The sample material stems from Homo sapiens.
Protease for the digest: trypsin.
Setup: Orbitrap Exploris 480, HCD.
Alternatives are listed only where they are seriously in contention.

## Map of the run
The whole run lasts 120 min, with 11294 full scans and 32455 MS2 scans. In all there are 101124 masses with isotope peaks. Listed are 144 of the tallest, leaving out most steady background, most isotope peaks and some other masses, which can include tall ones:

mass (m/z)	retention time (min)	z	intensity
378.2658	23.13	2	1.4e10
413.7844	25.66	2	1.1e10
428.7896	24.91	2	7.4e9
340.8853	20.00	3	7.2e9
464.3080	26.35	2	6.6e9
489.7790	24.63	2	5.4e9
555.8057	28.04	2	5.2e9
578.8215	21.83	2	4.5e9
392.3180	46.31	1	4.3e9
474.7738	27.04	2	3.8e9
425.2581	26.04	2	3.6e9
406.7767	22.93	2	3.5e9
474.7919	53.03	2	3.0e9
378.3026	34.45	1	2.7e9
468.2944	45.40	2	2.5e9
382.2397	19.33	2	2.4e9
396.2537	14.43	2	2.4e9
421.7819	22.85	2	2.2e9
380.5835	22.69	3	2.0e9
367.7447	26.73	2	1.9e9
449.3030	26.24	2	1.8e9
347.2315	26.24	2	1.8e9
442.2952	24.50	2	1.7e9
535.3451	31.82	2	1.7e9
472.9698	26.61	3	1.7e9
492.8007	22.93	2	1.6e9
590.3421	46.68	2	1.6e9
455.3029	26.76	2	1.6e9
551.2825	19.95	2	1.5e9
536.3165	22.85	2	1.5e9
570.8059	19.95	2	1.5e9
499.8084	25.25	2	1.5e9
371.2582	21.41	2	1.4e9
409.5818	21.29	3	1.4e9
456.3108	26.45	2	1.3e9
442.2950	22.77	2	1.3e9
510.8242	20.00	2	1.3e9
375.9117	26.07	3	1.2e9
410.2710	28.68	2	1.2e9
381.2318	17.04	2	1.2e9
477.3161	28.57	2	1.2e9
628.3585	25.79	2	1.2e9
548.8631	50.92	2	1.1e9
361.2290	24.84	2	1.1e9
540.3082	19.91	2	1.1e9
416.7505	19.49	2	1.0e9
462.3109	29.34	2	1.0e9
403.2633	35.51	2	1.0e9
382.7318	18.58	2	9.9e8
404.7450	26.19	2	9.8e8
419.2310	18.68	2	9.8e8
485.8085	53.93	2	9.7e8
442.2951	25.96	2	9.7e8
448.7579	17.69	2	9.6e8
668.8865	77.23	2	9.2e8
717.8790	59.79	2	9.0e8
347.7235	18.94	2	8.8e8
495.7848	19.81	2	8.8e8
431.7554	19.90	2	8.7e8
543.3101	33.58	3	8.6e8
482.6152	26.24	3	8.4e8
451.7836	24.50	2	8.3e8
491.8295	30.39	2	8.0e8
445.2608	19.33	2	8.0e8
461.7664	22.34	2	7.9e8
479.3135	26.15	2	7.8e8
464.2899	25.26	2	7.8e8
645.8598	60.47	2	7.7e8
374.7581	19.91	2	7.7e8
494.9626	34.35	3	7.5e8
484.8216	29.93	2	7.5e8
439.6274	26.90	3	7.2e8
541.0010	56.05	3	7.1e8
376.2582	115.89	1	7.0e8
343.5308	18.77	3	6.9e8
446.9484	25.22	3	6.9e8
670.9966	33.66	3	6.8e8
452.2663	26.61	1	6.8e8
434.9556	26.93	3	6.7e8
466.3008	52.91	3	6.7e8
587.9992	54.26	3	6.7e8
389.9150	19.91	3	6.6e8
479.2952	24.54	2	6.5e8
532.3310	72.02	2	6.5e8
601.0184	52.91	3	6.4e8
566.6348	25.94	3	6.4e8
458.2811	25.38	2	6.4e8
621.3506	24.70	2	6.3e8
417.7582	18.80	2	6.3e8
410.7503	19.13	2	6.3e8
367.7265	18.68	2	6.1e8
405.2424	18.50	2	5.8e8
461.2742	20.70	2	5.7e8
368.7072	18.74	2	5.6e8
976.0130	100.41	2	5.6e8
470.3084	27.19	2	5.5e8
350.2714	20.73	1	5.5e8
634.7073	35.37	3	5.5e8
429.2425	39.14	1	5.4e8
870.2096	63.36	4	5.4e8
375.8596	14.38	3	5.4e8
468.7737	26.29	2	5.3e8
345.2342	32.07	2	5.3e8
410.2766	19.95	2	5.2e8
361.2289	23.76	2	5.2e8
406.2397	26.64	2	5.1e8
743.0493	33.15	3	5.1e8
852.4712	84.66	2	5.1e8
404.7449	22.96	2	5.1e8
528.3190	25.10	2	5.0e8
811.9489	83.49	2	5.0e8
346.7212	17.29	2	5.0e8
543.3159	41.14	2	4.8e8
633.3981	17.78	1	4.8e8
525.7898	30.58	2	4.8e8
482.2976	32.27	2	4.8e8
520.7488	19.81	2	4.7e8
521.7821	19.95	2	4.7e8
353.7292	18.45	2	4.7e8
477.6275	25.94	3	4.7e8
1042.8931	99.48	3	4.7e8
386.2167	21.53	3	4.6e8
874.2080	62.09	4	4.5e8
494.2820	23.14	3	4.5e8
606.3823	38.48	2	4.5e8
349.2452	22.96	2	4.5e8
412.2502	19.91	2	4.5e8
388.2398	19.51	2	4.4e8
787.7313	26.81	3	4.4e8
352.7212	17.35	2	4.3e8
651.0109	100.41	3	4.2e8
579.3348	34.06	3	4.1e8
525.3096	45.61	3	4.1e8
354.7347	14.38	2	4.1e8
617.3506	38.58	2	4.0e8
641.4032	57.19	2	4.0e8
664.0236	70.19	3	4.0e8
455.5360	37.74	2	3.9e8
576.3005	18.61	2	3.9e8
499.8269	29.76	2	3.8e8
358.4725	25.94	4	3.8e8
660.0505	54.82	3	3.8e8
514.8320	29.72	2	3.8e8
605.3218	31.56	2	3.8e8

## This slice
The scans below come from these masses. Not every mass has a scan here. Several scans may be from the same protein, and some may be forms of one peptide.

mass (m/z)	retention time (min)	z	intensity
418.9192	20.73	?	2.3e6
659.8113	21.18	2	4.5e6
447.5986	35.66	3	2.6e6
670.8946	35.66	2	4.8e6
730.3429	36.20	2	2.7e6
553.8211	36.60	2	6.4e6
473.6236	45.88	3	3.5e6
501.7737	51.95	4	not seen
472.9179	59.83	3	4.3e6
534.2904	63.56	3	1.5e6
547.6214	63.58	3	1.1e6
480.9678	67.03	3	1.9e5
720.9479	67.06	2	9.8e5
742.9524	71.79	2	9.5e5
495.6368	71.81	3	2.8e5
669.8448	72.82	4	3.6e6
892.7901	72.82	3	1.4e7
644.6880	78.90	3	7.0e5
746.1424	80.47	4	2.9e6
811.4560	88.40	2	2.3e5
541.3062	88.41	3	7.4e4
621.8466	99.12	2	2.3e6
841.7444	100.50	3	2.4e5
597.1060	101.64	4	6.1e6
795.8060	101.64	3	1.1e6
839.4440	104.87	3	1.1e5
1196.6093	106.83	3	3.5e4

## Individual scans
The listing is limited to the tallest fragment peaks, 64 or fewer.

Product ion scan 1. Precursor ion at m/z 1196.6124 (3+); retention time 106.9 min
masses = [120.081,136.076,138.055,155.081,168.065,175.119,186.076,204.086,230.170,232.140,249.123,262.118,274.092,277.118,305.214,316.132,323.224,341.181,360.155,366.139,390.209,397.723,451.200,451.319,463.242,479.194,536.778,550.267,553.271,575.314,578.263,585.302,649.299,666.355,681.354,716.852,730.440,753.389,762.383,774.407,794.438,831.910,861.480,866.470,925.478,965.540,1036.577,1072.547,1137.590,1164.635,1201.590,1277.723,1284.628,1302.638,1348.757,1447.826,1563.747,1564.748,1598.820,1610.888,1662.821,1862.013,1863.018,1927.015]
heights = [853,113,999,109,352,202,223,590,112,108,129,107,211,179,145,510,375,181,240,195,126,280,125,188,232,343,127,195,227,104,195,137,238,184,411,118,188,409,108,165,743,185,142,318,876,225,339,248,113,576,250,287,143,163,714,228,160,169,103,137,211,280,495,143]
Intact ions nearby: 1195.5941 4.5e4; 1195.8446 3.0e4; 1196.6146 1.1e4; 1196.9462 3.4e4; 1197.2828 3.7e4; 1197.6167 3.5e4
Ion assignments: 175.119 is y1 +R, 232.140 is y2 +G, 390.209 is y4 +AS, 553.271 is y5 +Y, 666.355 is y6 +L, 753.389 is y7 +S, 866.470 is y8 +L, 965.540 is y9 +V, 1036.577 is y10 +A, 1164.635 is y11 +Q, 1277.723 is y12 +I, 1348.757 is y13 +A, 1447.826 is y14 +V, 1610.888 is y15 +Y, 681.354 is b3 +[TMTpro]-M[Oxidation]TQ, 794.438 is b4 +I, 925.478 is b5 +M, 1072.547 is b6 +F, 1201.590 is b7 +E, 1302.638 is b8 +T, 1563.747 is b10 +FN, 1662.821 is b11 +V, 1862.013 is y18-CH4SO, 730.440 is b4-CH4SO, 861.480 is b5-CH4SO, 1137.590 is b7-CH4SO, 1284.628 is b8-H2O, 1598.820 is b11-CH4SO, 249.123 is int. TF, 262.118 is int. FN, 277.118 is int. FE, 316.132 is int. PAM[Oxidation], 479.194 is int. PAM[Oxidation]Y, 578.263 is int. PAM[Oxidation]YV, 649.299 is int. PAM[Oxidation]YVA, 120.081 is immonium F, 136.076 is immonium Y, 305.214 is whole tag, 1564.748 is b10 isotope, 1863.018 is y18-CH4SO isotope
Shortlist:
1. [TMTpro]-M[Oxidation]TQIMFETFNVPAM[Oxidation]YVAIQAVLSLYASGR (almost certain, 99%)
Source protein: Actin, alpha cardiac muscle 1 (ACTC1, P68032) (or a close relative)

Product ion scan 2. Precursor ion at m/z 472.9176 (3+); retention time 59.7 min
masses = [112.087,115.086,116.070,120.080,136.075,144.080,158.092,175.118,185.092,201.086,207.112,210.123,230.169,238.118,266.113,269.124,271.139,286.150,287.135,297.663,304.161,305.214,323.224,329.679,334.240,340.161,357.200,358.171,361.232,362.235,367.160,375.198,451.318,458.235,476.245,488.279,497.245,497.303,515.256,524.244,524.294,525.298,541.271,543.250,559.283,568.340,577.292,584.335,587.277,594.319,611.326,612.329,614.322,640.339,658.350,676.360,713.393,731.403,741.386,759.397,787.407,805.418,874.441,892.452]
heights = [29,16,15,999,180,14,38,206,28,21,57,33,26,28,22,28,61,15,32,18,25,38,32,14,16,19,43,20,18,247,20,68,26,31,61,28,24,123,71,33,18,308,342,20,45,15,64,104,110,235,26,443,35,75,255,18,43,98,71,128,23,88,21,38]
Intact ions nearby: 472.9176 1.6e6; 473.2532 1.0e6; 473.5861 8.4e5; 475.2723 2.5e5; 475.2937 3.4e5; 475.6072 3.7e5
Ion assignments: 175.118 is y1 +R, 304.161 is y2 +E, 375.198 is y3 +A, 476.245 is y4 +T, 559.283 is y5 +T[Dehydrated], 658.350 is y6 +V, 329.679 is y6++, 805.418 is y7 +F, 892.452 is y8 +S, 362.235 is b1 +[TMTpro]-G, 525.298 is b2 +Y, 612.329 is b3 +S, 759.397 is b4 +F, 158.092 is y1-NH3, 286.150 is y2-H2O, 287.135 is y2-NH3, 358.171 is y3-NH3, 458.235 is y4-H2O, 541.271 is y5-H2O, 271.139 is y5-H2O++, 640.339 is y6-H2O, 787.407 is y7-H2O, 874.441 is y8-H2O, 594.319 is b3-H2O, 741.386 is b4-H2O, 334.240 is a1, 497.303 is a2, 584.335 is a3, 731.403 is a4, 185.092 is int. T[Dehydrated]T, 201.086 is int. AE, 112.087 is immonium R-NH3, 120.080 is immonium F, 136.075 is immonium Y, 305.214 is whole tag
Shortlist:
1. [TMTpro]-GYSFVT[Dehydrated]TAER (more likely than not, 80%)
2. [TMTpro]-GYSFVTT[Dehydrated]AER (less likely, 5%)
3. something else (less likely, 15%)
The fragments leave the site open.
Source protein: Actin, alpha cardiac muscle 1 (ACTC1, P68032) (or a close relative)

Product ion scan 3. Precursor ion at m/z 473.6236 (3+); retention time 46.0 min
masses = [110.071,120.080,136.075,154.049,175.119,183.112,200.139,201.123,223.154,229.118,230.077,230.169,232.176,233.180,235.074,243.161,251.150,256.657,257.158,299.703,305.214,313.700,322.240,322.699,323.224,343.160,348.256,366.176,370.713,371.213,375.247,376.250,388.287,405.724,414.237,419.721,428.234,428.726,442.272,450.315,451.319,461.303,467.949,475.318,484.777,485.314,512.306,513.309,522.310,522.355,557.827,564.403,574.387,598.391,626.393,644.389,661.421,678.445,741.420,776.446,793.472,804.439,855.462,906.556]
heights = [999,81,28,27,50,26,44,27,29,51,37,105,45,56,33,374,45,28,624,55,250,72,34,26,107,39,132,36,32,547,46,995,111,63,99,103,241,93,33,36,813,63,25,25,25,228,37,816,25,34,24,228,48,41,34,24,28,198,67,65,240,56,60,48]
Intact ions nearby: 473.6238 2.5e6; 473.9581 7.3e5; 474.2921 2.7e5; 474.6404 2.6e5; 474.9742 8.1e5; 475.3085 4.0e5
Ion assignments: 451.319 is y1 +K[TMTpro], 564.403 is y2 +L, 678.445 is y3 +N, 793.472 is y4 +D, 906.556 is y5 +L, 522.310 is y6++ +H, 376.250 is b1 +[TMTpro]-A, 513.309 is b2 +H, 257.158 is b2++, 626.393 is b3 +L, 313.700 is b3++, 741.420 is b4 +D, 371.213 is b4++, 855.462 is b5 +N, 428.234 is b5++, 484.777 is b6++ +L, 661.421 is y3-NH3, 776.446 is y4-NH3, 419.721 is b5-NH3++, 348.256 is a1, 485.314 is a2, 467.949 is precursor-NH3+++, 201.123 is int. LD-CO, 223.154 is int. HL-CO, 229.118 is int. LD, 230.077 is int. DN, 251.150 is int. HL, 343.160 is int. LDN, 366.176 is int. HLD, 110.071 is immonium H, 305.214 is whole tag
Shortlist:
1. [TMTpro]-AHLDNLK[TMTpro] (almost certain, 99%)
Source protein: Hemoglobin subunit beta (HBB, P68871) (or a close relative)

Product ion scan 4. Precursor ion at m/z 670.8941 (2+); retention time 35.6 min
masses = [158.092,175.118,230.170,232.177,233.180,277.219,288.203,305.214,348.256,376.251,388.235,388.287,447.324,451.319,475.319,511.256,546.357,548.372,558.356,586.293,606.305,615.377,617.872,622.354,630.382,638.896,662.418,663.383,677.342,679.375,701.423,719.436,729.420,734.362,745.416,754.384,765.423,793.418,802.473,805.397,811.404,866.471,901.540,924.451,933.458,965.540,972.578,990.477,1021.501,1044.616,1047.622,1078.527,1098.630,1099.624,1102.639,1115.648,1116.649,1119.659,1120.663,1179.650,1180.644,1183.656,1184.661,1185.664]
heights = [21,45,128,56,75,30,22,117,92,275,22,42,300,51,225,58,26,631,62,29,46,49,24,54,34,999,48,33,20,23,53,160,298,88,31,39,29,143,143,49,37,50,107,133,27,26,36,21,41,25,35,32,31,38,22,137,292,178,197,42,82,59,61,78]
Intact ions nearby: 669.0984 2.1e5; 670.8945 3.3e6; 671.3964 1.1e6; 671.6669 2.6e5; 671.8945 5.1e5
Ion assignments: 451.319 is y1 +K[TMTpro], 548.372 is y2 +P, 662.418 is y3 +N, 719.436 is y4 +G, 866.471 is y5 +M[Oxidation], 965.540 is y6 +V, 376.251 is b1 +[TMTpro]-A, 475.319 is b2 +V, 622.354 is b3 +M[Oxidation], 679.375 is b4 +G, 793.418 is b5 +N, 701.423 is y4-H2O, 802.473 is y5-CH4SO, 901.540 is y6-CH4SO, 558.356 is b3-CH4SO, 615.377 is b4-CH4SO, 729.420 is b5-CH4SO, 348.256 is a1, 447.324 is a2, 765.423 is a5, 638.896 is precursor-CH4SO++, 305.214 is whole tag
Shortlist:
1. [TMTpro]-AVM[Oxidation]GNPK[TMTpro] (almost certain, 99%)
Source protein: Hemoglobin subunit beta (HBB, P68871) (or a close relative)

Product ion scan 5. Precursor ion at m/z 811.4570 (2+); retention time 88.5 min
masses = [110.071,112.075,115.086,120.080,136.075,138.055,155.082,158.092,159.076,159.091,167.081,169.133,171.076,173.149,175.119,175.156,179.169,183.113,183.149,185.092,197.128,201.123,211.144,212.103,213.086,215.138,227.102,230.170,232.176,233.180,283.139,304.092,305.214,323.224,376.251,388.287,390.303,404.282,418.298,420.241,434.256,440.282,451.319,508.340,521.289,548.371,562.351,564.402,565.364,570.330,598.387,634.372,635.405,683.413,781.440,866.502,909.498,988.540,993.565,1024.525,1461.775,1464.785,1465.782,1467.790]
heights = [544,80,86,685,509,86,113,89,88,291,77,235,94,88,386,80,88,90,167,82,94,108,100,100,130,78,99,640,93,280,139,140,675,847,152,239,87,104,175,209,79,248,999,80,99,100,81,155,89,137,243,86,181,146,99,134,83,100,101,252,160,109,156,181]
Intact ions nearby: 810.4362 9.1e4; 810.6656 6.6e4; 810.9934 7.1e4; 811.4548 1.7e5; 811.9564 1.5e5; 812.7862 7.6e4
Ion assignments: 451.319 is y1 +K[TMTpro], 598.387 is y2 +F, 988.540 is y5 +FQD, 420.241 is b1 +[TMTpro]-D, 521.289 is b2 +T, 634.372 is b3 +L, 781.440 is b4 +F, 909.498 is b5 +Q, 1024.525 is b6 +D, 120.080 is immonium F, 305.214 is whole tag
Shortlist:
1. [TMTpro]-DTLFQDFK[TMTpro] (almost certain, 99%)
Source protein: Unconventional myosin-Id (MYO1D, O94832)

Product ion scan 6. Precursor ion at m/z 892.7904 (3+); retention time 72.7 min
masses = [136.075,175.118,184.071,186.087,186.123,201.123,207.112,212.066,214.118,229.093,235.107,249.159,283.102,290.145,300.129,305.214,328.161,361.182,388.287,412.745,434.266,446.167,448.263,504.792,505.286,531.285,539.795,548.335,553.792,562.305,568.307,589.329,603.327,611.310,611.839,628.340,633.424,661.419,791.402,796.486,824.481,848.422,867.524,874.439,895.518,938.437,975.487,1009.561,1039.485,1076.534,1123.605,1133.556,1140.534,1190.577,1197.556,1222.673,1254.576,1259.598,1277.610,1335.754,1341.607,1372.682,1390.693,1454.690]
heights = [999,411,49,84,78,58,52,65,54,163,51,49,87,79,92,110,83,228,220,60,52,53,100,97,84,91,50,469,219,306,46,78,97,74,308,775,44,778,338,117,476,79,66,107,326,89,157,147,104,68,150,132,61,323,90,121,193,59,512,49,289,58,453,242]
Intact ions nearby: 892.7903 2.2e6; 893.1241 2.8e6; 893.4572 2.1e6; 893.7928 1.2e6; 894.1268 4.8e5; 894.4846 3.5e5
Ion assignments: 175.118 is y1 +R, 290.145 is y2 +D, 361.182 is y3 +A, 531.285 is y5 +GI, 628.340 is y6 +P, 791.402 is y7 +Y, 938.437 is y8 +M[Oxidation], 1039.485 is y9 +T, 1140.534 is y10 +T, 1197.556 is y11 +G, 1254.576 is y12 +G, 1341.607 is y13 +S, 1454.690 is y14 +L, 548.335 is b2 +K[TMTpro]D, 661.419 is b3 +L, 824.481 is b4 +Y, 412.745 is b4++, 895.518 is b5 +A, 448.263 is b5++, 1009.561 is b6 +N, 505.286 is b6++, 1123.605 is b7 +N, 562.305 is b7++, 1222.673 is b8 +V, 611.839 is b8++, 1335.754 is b9 +L, 611.310 is y6-NH3, 874.439 is y8-CH4SO, 975.487 is y9-CH4SO, 1076.534 is y10-CH4SO, 1133.556 is y11-CH4SO, 1190.577 is y12-CH4SO, 1277.610 is y13-CH4SO, 1390.693 is y14-CH4SO, 553.792 is b7-NH3++, 603.327 is b8-NH3++, 633.424 is a3, 796.486 is a4, 867.524 is a5, 186.087 is int. AN, 186.123 is int. NV-CO, 201.123 is int. LS, 207.112 is int. YA-CO, 214.118 is int. NV, 229.093 is int. NN, 235.107 is int. YA, 300.129 is int. ANN, 328.161 is int. NNV, 136.075 is immonium Y, 305.214 is whole tag
Shortlist:
1. K[TMTpro]DLYANNVLSGGTTM[Oxidation]YPGIADR (almost certain, 99%)
Source protein: Actin, alpha cardiac muscle 1 (ACTC1, P68032) (or a close relative)

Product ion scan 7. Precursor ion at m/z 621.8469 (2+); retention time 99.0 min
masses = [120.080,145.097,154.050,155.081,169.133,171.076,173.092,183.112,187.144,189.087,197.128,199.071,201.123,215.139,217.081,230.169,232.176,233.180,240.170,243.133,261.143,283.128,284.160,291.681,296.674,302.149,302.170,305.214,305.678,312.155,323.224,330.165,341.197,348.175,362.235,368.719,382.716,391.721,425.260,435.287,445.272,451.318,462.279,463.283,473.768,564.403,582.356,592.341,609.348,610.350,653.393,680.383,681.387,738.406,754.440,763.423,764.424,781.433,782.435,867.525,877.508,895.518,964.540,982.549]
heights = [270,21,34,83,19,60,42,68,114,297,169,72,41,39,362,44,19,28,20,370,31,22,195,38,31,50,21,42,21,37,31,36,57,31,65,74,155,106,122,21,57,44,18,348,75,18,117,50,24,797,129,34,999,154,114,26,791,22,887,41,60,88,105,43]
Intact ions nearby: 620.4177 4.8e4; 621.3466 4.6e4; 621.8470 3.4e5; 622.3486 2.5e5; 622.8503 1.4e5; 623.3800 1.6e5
Ion assignments: 261.143 is y2 +EL, 348.175 is y3 +S, 362.235 is b1 +[TMTpro]-G, 463.283 is b2 +T, 610.350 is b3 +F, 681.387 is b4 +A, 782.435 is b5 +T, 895.518 is b6 +L, 982.549 is b7 +S, 243.133 is y2-H2O, 330.165 is y3-H2O, 445.272 is b2-H2O, 592.341 is b3-H2O, 764.424 is b5-H2O, 877.508 is b6-H2O, 964.540 is b7-H2O, 435.287 is a2, 582.356 is a3, 653.393 is a4, 754.440 is a5, 867.525 is a6, 145.097 is int. AT-CO, 155.081 is int. AT-H2O, 173.092 is int. AT, 183.112 is int. LS-H2O, 187.144 is int. TL-CO, 189.087 is int. SE-CO, 197.128 is int. TL-H2O, 199.071 is int. SE-H2O, 201.123 is int. LS, 215.139 is int. TL, 217.081 is int. SE, 284.160 is int. TLS-H2O, 302.170 is int. TLS, 120.080 is immonium F, 305.214 is whole tag
Shortlist:
1. [TMTpro]-GTFATLSEL (almost certain, 99%)
Source protein: Hemoglobin subunit beta (HBB, P68871) (or a close relative)

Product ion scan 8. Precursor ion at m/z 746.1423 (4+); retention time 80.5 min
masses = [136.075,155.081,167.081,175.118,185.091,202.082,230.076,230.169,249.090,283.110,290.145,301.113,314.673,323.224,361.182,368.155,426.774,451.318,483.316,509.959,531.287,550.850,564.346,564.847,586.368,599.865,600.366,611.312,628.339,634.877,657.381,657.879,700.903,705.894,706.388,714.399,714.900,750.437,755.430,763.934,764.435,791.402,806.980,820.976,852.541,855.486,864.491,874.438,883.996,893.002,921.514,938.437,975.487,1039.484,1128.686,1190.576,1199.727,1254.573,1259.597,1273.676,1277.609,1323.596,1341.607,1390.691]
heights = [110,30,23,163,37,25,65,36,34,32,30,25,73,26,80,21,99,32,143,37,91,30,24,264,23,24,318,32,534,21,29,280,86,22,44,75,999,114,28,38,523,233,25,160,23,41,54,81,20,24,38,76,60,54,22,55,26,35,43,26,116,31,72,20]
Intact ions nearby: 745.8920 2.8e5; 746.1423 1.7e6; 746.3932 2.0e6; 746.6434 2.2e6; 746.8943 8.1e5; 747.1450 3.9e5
Relative to scan 6, this peptide measures about 305.19 Da heavier. Shared peaks include that scan's y3, y5, y6, y7, y8, y9, y12 and y13. Shifted by that mass, divided by the ion's charge: scan 6's b6++ to 657.879, b7++ to 714.900, b8++ to 764.435.
Ion assignments: 175.118 is y1 +R, 290.145 is y2 +D, 361.182 is y3 +A, 531.287 is y5 +GI, 628.339 is y6 +P, 314.673 is y6++, 791.402 is y7 +Y, 938.437 is y8 +M[Oxidation], 1039.484 is y9 +T, 1254.573 is y12 +GGT, 1341.607 is y13 +S, 852.541 is b2 +[TMTpro]-K[TMTpro]D, 426.774 is b2++, 483.316 is b3++ +L, 1128.686 is b4 +Y, 564.847 is b4++, 1199.727 is b5 +A, 600.366 is b5++, 657.879 is b6++ +N[Deamidated], 714.900 is b7++ +N, 764.435 is b8++ +V, 820.976 is b9++ +L, 864.491 is b10++ +S, 893.002 is b11++ +G, 921.514 is b12++ +G, 611.312 is y6-NH3, 874.438 is y8-CH4SO, 975.487 is y9-CH4SO, 1190.576 is y12-CH4SO, 1277.609 is y13-CH4SO, 1323.596 is y13-H2O, 1390.691 is y14-CH4SO, 705.894 is b7-H2O++, 706.388 is b7-NH3++, 755.430 is b8-H2O++, 855.486 is b10-H2O++, 883.996 is b11-H2O++, 155.081 is int. PG, 202.082 is int. SGG, 230.076 is int. N[Deamidated]N, 249.090 is int. TM[Oxidation], 301.113 is int. AN[Deamidated]N, 136.075 is immonium Y
Shortlist:
1. [TMTpro]-K[TMTpro]DLYAN[Deamidated]NVLSGGTTM[Oxidation]YPGIADR (more likely than not, 80%)
2. [TMTpro]-K[TMTpro]DLYANN[Deamidated]VLSGGTTM[Oxidation]YPGIADR (less likely, 20%)
The fragments leave the site open.
Source protein: Actin, alpha cardiac muscle 1 (ACTC1, P68032) (or a close relative)

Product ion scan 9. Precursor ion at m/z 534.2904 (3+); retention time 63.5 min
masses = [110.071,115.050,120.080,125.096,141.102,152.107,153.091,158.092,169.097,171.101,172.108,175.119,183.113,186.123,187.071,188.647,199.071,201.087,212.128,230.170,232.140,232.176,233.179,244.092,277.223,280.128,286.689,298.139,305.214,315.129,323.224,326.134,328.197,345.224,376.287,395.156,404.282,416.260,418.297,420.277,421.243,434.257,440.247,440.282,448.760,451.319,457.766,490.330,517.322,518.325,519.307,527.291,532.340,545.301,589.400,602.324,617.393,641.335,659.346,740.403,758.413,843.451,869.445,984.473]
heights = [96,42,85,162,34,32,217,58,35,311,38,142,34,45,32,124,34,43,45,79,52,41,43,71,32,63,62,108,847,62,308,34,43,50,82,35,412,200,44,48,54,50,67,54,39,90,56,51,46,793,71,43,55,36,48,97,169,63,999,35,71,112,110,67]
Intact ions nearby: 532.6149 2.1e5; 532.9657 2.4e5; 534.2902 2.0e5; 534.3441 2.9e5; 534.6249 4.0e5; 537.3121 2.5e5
Ion assignments: 175.119 is y1 +R, 232.140 is y2 +G, 345.224 is y3 +L, 416.260 is y4 +A, 545.301 is y5 +E, 602.324 is y6 +G, 659.346 is y7 +G, 758.413 is y8 +V, 869.445 is y9 +E[Dehydrated], 984.473 is y10 +D, 404.282 is b1 +[TMTpro]-V, 518.325 is b2 +N, 617.393 is b3 +V, 843.451 is b5 +DE[Dehydrated], 158.092 is y1-NH3, 328.197 is y3-NH3, 527.291 is y5-H2O, 641.335 is y7-H2O, 740.403 is y8-H2O, 376.287 is a1, 490.330 is a2, 589.400 is a3, 115.050 is int. GG, 187.071 is int. GE, 201.087 is int. EA, 244.092 is int. GGE, 315.129 is int. GGEA, 326.134 is int. VDE[Dehydrated], 305.214 is whole tag
Shortlist:
1. [TMTpro]-VNVDE[Dehydrated]VGGEALGR (about even, 55%)
2. [TMTpro]-VNVD[Dehydrated]EVGGEALGR (less likely, 35%)
The fragments leave the site open.
Source protein: Hemoglobin subunit beta (HBB, P68871) (or a close relative)

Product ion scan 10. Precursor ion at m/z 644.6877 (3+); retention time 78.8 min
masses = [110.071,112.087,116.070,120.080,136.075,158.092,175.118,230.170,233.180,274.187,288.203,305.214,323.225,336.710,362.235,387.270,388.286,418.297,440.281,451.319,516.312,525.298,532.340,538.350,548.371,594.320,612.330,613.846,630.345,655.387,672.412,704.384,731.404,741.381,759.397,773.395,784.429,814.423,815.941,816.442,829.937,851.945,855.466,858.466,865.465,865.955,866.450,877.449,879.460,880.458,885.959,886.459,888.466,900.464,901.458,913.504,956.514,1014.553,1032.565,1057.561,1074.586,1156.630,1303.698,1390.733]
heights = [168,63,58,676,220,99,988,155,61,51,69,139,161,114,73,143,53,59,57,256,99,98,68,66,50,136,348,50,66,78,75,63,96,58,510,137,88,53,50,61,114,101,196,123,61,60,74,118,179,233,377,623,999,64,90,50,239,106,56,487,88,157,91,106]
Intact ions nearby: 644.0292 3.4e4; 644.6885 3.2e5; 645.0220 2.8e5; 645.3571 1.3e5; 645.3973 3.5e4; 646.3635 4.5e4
Ion assignments: 175.118 is y1 +R, 274.187 is y2 +V, 387.270 is y3 +I, 516.312 is y4 +E, 672.412 is y5 +R, 336.710 is y5++, 1074.586 is y9, 704.384 is y12++ +SFV, 362.235 is b1 +[TMTpro]-G, 525.298 is b2 +Y, 612.330 is b3 +S, 759.397 is b4 +F, 858.466 is b5 +V, 773.395 is b11++, 829.937 is b12++ +I, 158.092 is y1-NH3, 655.387 is y5-NH3, 784.429 is y6-NH3, 855.466 is y7-NH3, 956.514 is y8-NH3, 1057.561 is y9-NH3, 1156.630 is y10-NH3, 1303.698 is y11-NH3, 1390.733 is y12-NH3, 594.320 is b3-H2O, 741.381 is b4-H2O, 731.404 is a4, 112.087 is immonium R-NH3, 120.080 is immonium F, 136.075 is immonium Y, 305.214 is whole tag
Shortlist:
1. [TMTpro]-GYSFVTTAEREIVR (almost certain, 99%)
Source protein: Actin, alpha cardiac muscle 1 (ACTC1, P68032) (or a close relative)

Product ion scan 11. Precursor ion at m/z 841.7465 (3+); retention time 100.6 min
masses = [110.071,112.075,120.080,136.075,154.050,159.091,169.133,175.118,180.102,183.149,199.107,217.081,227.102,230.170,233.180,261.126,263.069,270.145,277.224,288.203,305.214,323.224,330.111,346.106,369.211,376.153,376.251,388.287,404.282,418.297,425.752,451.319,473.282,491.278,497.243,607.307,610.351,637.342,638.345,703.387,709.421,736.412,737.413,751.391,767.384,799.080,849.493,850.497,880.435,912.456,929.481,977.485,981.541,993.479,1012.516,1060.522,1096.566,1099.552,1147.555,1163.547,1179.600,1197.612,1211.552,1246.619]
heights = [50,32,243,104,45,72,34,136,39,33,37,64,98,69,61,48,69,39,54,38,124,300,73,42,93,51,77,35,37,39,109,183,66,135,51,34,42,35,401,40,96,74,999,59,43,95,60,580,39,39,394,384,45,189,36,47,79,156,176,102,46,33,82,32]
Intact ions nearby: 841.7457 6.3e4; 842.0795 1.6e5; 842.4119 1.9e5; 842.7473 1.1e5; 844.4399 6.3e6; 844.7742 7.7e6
Ion assignments: 175.118 is y1 +R, 288.203 is y2 +L, 473.282 is y4 +AN, 767.384 is y6 +FM[Oxidation], 993.479 is y8 +PE, 497.243 is y8++, 376.251 is b1 +[TMTpro]-A, 491.278 is b2 +D, 638.345 is b3 +F, 737.413 is b4 +V, 850.497 is b5 +L, 981.541 is b6 +M, 1096.566 is b7 +D, 1197.612 is b8 +T, 703.387 is y6-CH4SO, 929.481 is y8-CH4SO, 1163.547 is y10-CH4SO, 1179.600 is b8-H2O, 610.351 is a3, 709.421 is a4, 199.107 is int. PE-CO, 217.081 is int. DT, 227.102 is int. PE, 120.080 is immonium F, 305.214 is whole tag
Shortlist:
1. [TMTpro]-ADFVLMDTVSM[Oxidation]PEFM[Oxidation]ANLR (almost certain, 99%)
Source protein: Unconventional myosin-Id (MYO1D, O94832)

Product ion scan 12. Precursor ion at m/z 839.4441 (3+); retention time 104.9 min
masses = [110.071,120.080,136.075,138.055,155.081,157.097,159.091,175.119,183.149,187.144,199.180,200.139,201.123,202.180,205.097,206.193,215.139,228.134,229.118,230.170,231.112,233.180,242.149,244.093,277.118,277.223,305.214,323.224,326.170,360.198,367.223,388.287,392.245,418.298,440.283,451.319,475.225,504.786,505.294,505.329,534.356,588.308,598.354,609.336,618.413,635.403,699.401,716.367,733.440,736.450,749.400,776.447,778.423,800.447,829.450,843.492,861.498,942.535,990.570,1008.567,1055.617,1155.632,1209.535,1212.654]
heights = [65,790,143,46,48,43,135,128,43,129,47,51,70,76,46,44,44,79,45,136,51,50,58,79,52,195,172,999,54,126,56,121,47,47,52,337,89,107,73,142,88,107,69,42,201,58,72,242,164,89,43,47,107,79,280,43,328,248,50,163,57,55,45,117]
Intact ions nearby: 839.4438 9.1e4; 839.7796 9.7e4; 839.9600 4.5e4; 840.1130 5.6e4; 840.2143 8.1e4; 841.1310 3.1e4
Ion assignments: 451.319 is y1 +K[TMTpro], 598.354 is y2 +M[Oxidation], 699.401 is y3 +T, 800.447 is y4 +T, 392.245 is b1 +[TMTpro]-S, 505.329 is b2 +L, 618.413 is b3 +I, 733.440 is b4 +D, 861.498 is b5 +Q, 1008.567 is b6 +F, 1155.632 is b7 +F, 1212.654 is b8 +G, 534.356 is y2-CH4SO, 635.403 is y3-CH4SO, 736.450 is y4-CH4SO, 843.492 is b5-H2O, 120.080 is immonium F, 305.214 is whole tag
Shortlist:
1. [TMTpro]-SLIDQFFGVEFETTM[Oxidation]K[TMTpro] (almost certain, 99%)
Source protein: Ubiquitin carboxyl-terminal hydrolase 14 (USP14, P54578)

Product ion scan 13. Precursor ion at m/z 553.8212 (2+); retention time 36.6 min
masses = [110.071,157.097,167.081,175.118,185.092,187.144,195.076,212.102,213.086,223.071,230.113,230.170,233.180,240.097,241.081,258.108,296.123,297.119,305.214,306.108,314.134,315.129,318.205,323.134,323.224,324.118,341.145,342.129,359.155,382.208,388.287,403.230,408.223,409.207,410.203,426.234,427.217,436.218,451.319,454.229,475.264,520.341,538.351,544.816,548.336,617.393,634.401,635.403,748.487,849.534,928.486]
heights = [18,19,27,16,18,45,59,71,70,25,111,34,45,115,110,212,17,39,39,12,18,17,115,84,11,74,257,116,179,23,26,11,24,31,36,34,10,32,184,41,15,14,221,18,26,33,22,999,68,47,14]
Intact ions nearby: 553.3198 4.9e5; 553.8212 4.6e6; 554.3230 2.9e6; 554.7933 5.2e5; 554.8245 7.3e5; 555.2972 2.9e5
Ion assignments: 451.319 is y1 +K[TMTpro], 538.351 is y2 +S, 635.403 is y3 +P, 748.487 is y4 +L, 849.534 is y5 +T, 258.108 is b2 +QE, 359.155 is b3 +T, 520.341 is y2-H2O, 617.393 is y3-H2O, 240.097 is b2-H2O, 241.081 is b2-NH3, 341.145 is b3-H2O, 342.129 is b3-NH3, 454.229 is b4-H2O, 230.113 is a2, 544.816 is precursor-H2O++, 157.097 is int. PS-CO, 167.081 is int. PS-H2O, 185.092 is int. PS, 305.214 is whole tag
Shortlist:
1. QETLPSK[TMTpro] (almost certain, 99%)
Source protein: Osteopontin (SPP1, P10451)

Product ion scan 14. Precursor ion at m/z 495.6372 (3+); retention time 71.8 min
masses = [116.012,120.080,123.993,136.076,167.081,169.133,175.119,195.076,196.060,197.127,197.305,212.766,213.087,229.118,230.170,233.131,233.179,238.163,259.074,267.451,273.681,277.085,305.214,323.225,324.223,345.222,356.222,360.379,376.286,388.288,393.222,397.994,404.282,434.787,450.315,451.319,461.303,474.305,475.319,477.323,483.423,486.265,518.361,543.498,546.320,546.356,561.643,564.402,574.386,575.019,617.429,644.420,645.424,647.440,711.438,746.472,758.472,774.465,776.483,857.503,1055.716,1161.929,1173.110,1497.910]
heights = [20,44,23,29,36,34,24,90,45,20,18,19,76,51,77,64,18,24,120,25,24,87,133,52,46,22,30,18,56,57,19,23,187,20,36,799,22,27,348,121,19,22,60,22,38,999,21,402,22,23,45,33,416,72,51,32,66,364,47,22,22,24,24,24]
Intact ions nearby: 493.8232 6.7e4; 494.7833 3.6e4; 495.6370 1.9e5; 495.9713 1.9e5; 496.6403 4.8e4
Ion assignments: 451.319 is y1 +K[TMTpro], 564.402 is y2 +L, 711.438 is y3 +M[Oxidation], 356.222 is y3++, 404.282 is b1 +[TMTpro]-V, 475.319 is b2 +A, 546.356 is b3 +A, 645.424 is b4 +V, 774.465 is b5 +E, 647.440 is y3-CH4SO, 324.223 is y3-CH4SO++, 776.483 is y4-CH4SO, 857.503 is b6-CH4SO, 376.286 is a1, 518.361 is a3, 617.429 is a4, 746.472 is a5, 474.305 is precursor-CH4SO+++, 229.118 is int. VE, 259.074 is int. EM[Oxidation]-H2O, 277.085 is int. EM[Oxidation], 305.214 is whole tag
Shortlist:
1. [TMTpro]-VAAVEM[Oxidation]LK[TMTpro] (almost certain, 99%)
Source protein: Unconventional myosin-Id (MYO1D, O94832)

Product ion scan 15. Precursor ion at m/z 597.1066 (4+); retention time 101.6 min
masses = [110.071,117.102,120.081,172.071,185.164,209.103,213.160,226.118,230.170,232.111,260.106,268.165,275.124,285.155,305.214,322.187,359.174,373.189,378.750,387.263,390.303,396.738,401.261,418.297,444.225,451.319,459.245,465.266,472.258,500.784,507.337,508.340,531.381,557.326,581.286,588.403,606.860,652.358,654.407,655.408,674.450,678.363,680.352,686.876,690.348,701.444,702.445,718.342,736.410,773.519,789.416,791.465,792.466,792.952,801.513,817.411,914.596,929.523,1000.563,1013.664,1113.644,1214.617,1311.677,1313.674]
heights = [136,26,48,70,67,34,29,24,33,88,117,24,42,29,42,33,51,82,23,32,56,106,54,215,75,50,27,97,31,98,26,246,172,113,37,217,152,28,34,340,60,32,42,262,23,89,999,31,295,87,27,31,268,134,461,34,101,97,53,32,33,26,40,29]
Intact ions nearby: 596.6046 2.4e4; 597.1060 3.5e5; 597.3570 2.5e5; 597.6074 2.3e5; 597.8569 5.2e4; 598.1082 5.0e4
Ion assignments: 451.319 is y1 +K[TMTpro], 508.340 is y2 +G, 655.408 is y3 +F, 792.466 is y4 +H, 396.738 is y4++, 929.523 is y5 +H, 465.266 is y5++, 1000.563 is y6 +A, 500.784 is y6++, 1113.644 is y7 +L, 557.326 is y7++, 606.860 is y8++ +V, 686.876 is y9++ +C[Carbamidomethyl], 736.410 is y10++ +V, 792.952 is y11++ +L, 418.297 is b1 +[TMTpro]-L, 531.381 is b2 +L, 588.403 is b3 +G, 702.445 is b4 +N, 801.513 is b5 +V, 914.596 is b6 +L, 1013.664 is b7 +V, 678.363 is y9-NH3++, 390.303 is a1, 674.450 is a4, 773.519 is a5, 172.071 is int. GN, 185.164 is int. VL-CO, 209.103 is int. AH, 213.160 is int. VL, 232.111 is int. VC[Carbamidomethyl]-CO, 260.106 is int. VC[Carbamidomethyl], 275.124 is int. HH, 285.155 is int. LGN, 322.187 is int. LAH, 359.174 is int. VC[Carbamidomethyl]V, 373.189 is int. LVC[Carbamidomethyl], 444.225 is int. C[Carbamidomethyl]VLA, 459.245 is int. LAHH, 472.258 is int. VLVC[Carbamidomethyl], 110.071 is immonium H, 120.081 is immonium F, 305.214 is whole tag
Shortlist:
1. [TMTpro]-LLGNVLVC[Carbamidomethyl]VLAHHFGK[TMTpro] (almost certain, 99%)
Source protein: Hemoglobin subunit beta (HBB, P68871) (or a close relative)

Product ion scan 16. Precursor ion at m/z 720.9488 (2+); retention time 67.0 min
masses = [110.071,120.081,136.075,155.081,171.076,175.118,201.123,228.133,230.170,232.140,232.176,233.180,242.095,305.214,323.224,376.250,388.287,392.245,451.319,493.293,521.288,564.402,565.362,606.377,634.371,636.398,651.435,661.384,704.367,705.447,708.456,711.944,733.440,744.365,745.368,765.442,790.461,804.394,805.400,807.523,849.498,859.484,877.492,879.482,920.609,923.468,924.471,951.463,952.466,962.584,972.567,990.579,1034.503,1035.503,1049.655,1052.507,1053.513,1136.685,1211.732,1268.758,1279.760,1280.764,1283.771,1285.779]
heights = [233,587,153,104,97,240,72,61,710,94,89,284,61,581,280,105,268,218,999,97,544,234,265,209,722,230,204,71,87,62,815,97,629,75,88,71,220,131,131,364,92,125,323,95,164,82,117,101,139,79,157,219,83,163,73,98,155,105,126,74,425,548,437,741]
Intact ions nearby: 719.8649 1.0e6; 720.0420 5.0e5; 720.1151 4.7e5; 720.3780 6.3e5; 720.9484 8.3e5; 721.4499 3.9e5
Ion assignments: 451.319 is y1 +K[TMTpro], 564.402 is y2 +I, 651.435 is y3 +S, 708.456 is y4 +G, 807.523 is y5 +V, 920.609 is y6 +I, 1049.655 is y7 +E, 392.245 is b1 +[TMTpro]-S, 521.288 is b2 +E, 634.371 is b3 +I, 733.440 is b4 +V, 790.461 is b5 +G, 877.492 is b6 +S, 990.579 is b7 +I, 859.484 is b6-H2O, 972.567 is b7-H2O, 493.293 is a2, 606.377 is a3, 705.447 is a4, 849.498 is a6, 962.584 is a7, 711.944 is precursor-H2O++, 201.123 is int. SI, 305.214 is whole tag
Shortlist:
1. [TMTpro]-SEIVGSIK[TMTpro] (almost certain, 99%)
Source protein: AP-1 complex subunit mu-1 (AP1M1, Q9BXS5)

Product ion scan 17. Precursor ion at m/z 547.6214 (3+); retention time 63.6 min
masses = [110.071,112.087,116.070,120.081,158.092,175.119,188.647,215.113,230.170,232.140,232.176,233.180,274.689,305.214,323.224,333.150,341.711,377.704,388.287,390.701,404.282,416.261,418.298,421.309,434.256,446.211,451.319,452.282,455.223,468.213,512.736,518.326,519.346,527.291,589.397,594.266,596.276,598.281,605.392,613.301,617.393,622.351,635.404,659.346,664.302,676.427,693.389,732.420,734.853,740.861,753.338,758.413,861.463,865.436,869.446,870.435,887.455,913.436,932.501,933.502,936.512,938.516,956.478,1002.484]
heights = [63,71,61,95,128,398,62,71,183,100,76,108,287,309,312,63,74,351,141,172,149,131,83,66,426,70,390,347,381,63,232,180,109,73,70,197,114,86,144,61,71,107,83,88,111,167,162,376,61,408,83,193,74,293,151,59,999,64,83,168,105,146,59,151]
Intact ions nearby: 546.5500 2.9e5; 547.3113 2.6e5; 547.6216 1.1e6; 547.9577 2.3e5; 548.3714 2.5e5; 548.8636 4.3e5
Ion assignments: -
Shortlist: no confident match

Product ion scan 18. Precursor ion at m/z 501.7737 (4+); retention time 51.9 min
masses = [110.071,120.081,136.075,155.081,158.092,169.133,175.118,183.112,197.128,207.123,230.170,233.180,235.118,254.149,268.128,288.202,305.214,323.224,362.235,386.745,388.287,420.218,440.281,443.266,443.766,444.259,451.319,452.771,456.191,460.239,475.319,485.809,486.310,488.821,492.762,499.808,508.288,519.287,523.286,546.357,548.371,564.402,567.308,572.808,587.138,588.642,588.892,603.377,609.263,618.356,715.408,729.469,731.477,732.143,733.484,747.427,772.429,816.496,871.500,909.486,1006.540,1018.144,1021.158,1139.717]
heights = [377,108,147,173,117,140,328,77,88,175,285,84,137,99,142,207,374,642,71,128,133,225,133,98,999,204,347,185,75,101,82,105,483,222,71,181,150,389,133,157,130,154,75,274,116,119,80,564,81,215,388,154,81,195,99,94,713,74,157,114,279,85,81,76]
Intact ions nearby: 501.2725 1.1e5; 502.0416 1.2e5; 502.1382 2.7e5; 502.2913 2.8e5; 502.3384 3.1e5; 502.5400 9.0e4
Ion assignments: -
Shortlist: unassigned

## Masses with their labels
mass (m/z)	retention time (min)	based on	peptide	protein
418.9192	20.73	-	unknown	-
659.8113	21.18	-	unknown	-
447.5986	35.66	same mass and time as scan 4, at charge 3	[TMTpro]-AVM[Oxidation]GNPK[TMTpro]	HBB (or a close relative)
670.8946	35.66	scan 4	[TMTpro]-AVM[Oxidation]GNPK[TMTpro]	HBB (or a close relative)
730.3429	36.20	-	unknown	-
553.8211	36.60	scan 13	QETLPSK[TMTpro]	SPP1
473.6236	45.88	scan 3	[TMTpro]-AHLDNLK[TMTpro]	HBB (or a close relative)
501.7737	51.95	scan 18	unknown	-
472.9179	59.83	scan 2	[TMTpro]-GYSFVT[Dehydrated]TAER (site uncertain)	ACTC1 (or a close relative)
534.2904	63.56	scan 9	[TMTpro]-VNVDE[Dehydrated]VGGEALGR (site uncertain)	HBB (or a close relative)
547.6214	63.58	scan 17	unknown	-
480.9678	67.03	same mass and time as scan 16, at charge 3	[TMTpro]-SEIVGSIK[TMTpro]	AP1M1
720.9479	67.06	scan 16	[TMTpro]-SEIVGSIK[TMTpro]	AP1M1
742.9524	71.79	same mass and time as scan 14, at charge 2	[TMTpro]-VAAVEM[Oxidation]LK[TMTpro]	MYO1D
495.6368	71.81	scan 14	[TMTpro]-VAAVEM[Oxidation]LK[TMTpro]	MYO1D
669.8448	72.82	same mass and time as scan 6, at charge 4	K[TMTpro]DLYANNVLSGGTTM[Oxidation]YPGIADR	ACTC1 (or a close relative)
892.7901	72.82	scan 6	K[TMTpro]DLYANNVLSGGTTM[Oxidation]YPGIADR	ACTC1 (or a close relative)
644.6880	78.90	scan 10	[TMTpro]-GYSFVTTAEREIVR	ACTC1 (or a close relative)
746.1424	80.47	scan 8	[TMTpro]-K[TMTpro]DLYAN[Deamidated]NVLSGGTTM[Oxidation]YPGIADR (site uncertain)	ACTC1 (or a close relative)
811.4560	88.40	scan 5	[TMTpro]-DTLFQDFK[TMTpro]	MYO1D
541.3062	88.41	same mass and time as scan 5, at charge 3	[TMTpro]-DTLFQDFK[TMTpro]	MYO1D
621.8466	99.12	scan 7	[TMTpro]-GTFATLSEL	HBB (or a close relative)
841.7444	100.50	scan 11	[TMTpro]-ADFVLMDTVSM[Oxidation]PEFM[Oxidation]ANLR	MYO1D
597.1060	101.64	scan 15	[TMTpro]-LLGNVLVC[Carbamidomethyl]VLAHHFGK[TMTpro]	HBB (or a close relative)
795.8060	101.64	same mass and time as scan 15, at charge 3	[TMTpro]-LLGNVLVC[Carbamidomethyl]VLAHHFGK[TMTpro]	HBB (or a close relative)
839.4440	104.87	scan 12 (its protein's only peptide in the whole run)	[TMTpro]-SLIDQFFGVEFETTM[Oxidation]K[TMTpro]	USP14 (rests on one peptide)
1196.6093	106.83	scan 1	[TMTpro]-M[Oxidation]TQIMFETFNVPAM[Oxidation]YVAIQAVLSLYASGR	ACTC1 (or a close relative)

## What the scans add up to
- Scans 1, 2, 6, 8 and 10: 4 peptides of Actin, alpha cardiac muscle 1 (ACTC1, P68032). These scans cover residues 121-149, 199-212 and 293-314 of its 377 residues. Each could also come from a close relative.
- Scans 3, 4, 7, 9 and 15: 5 peptides of Hemoglobin subunit beta (HBB, P68871). These scans cover residues 19-31, 54-60, 77-92 and 106-121 of its 147 residues. 2 of the peptides could also come from a close relative.
- Scans 5, 11 and 14: 3 peptides of Unconventional myosin-Id (MYO1D, O94832). These scans cover residues 12-30, 525-532 and 804-811 of its 1006 residues.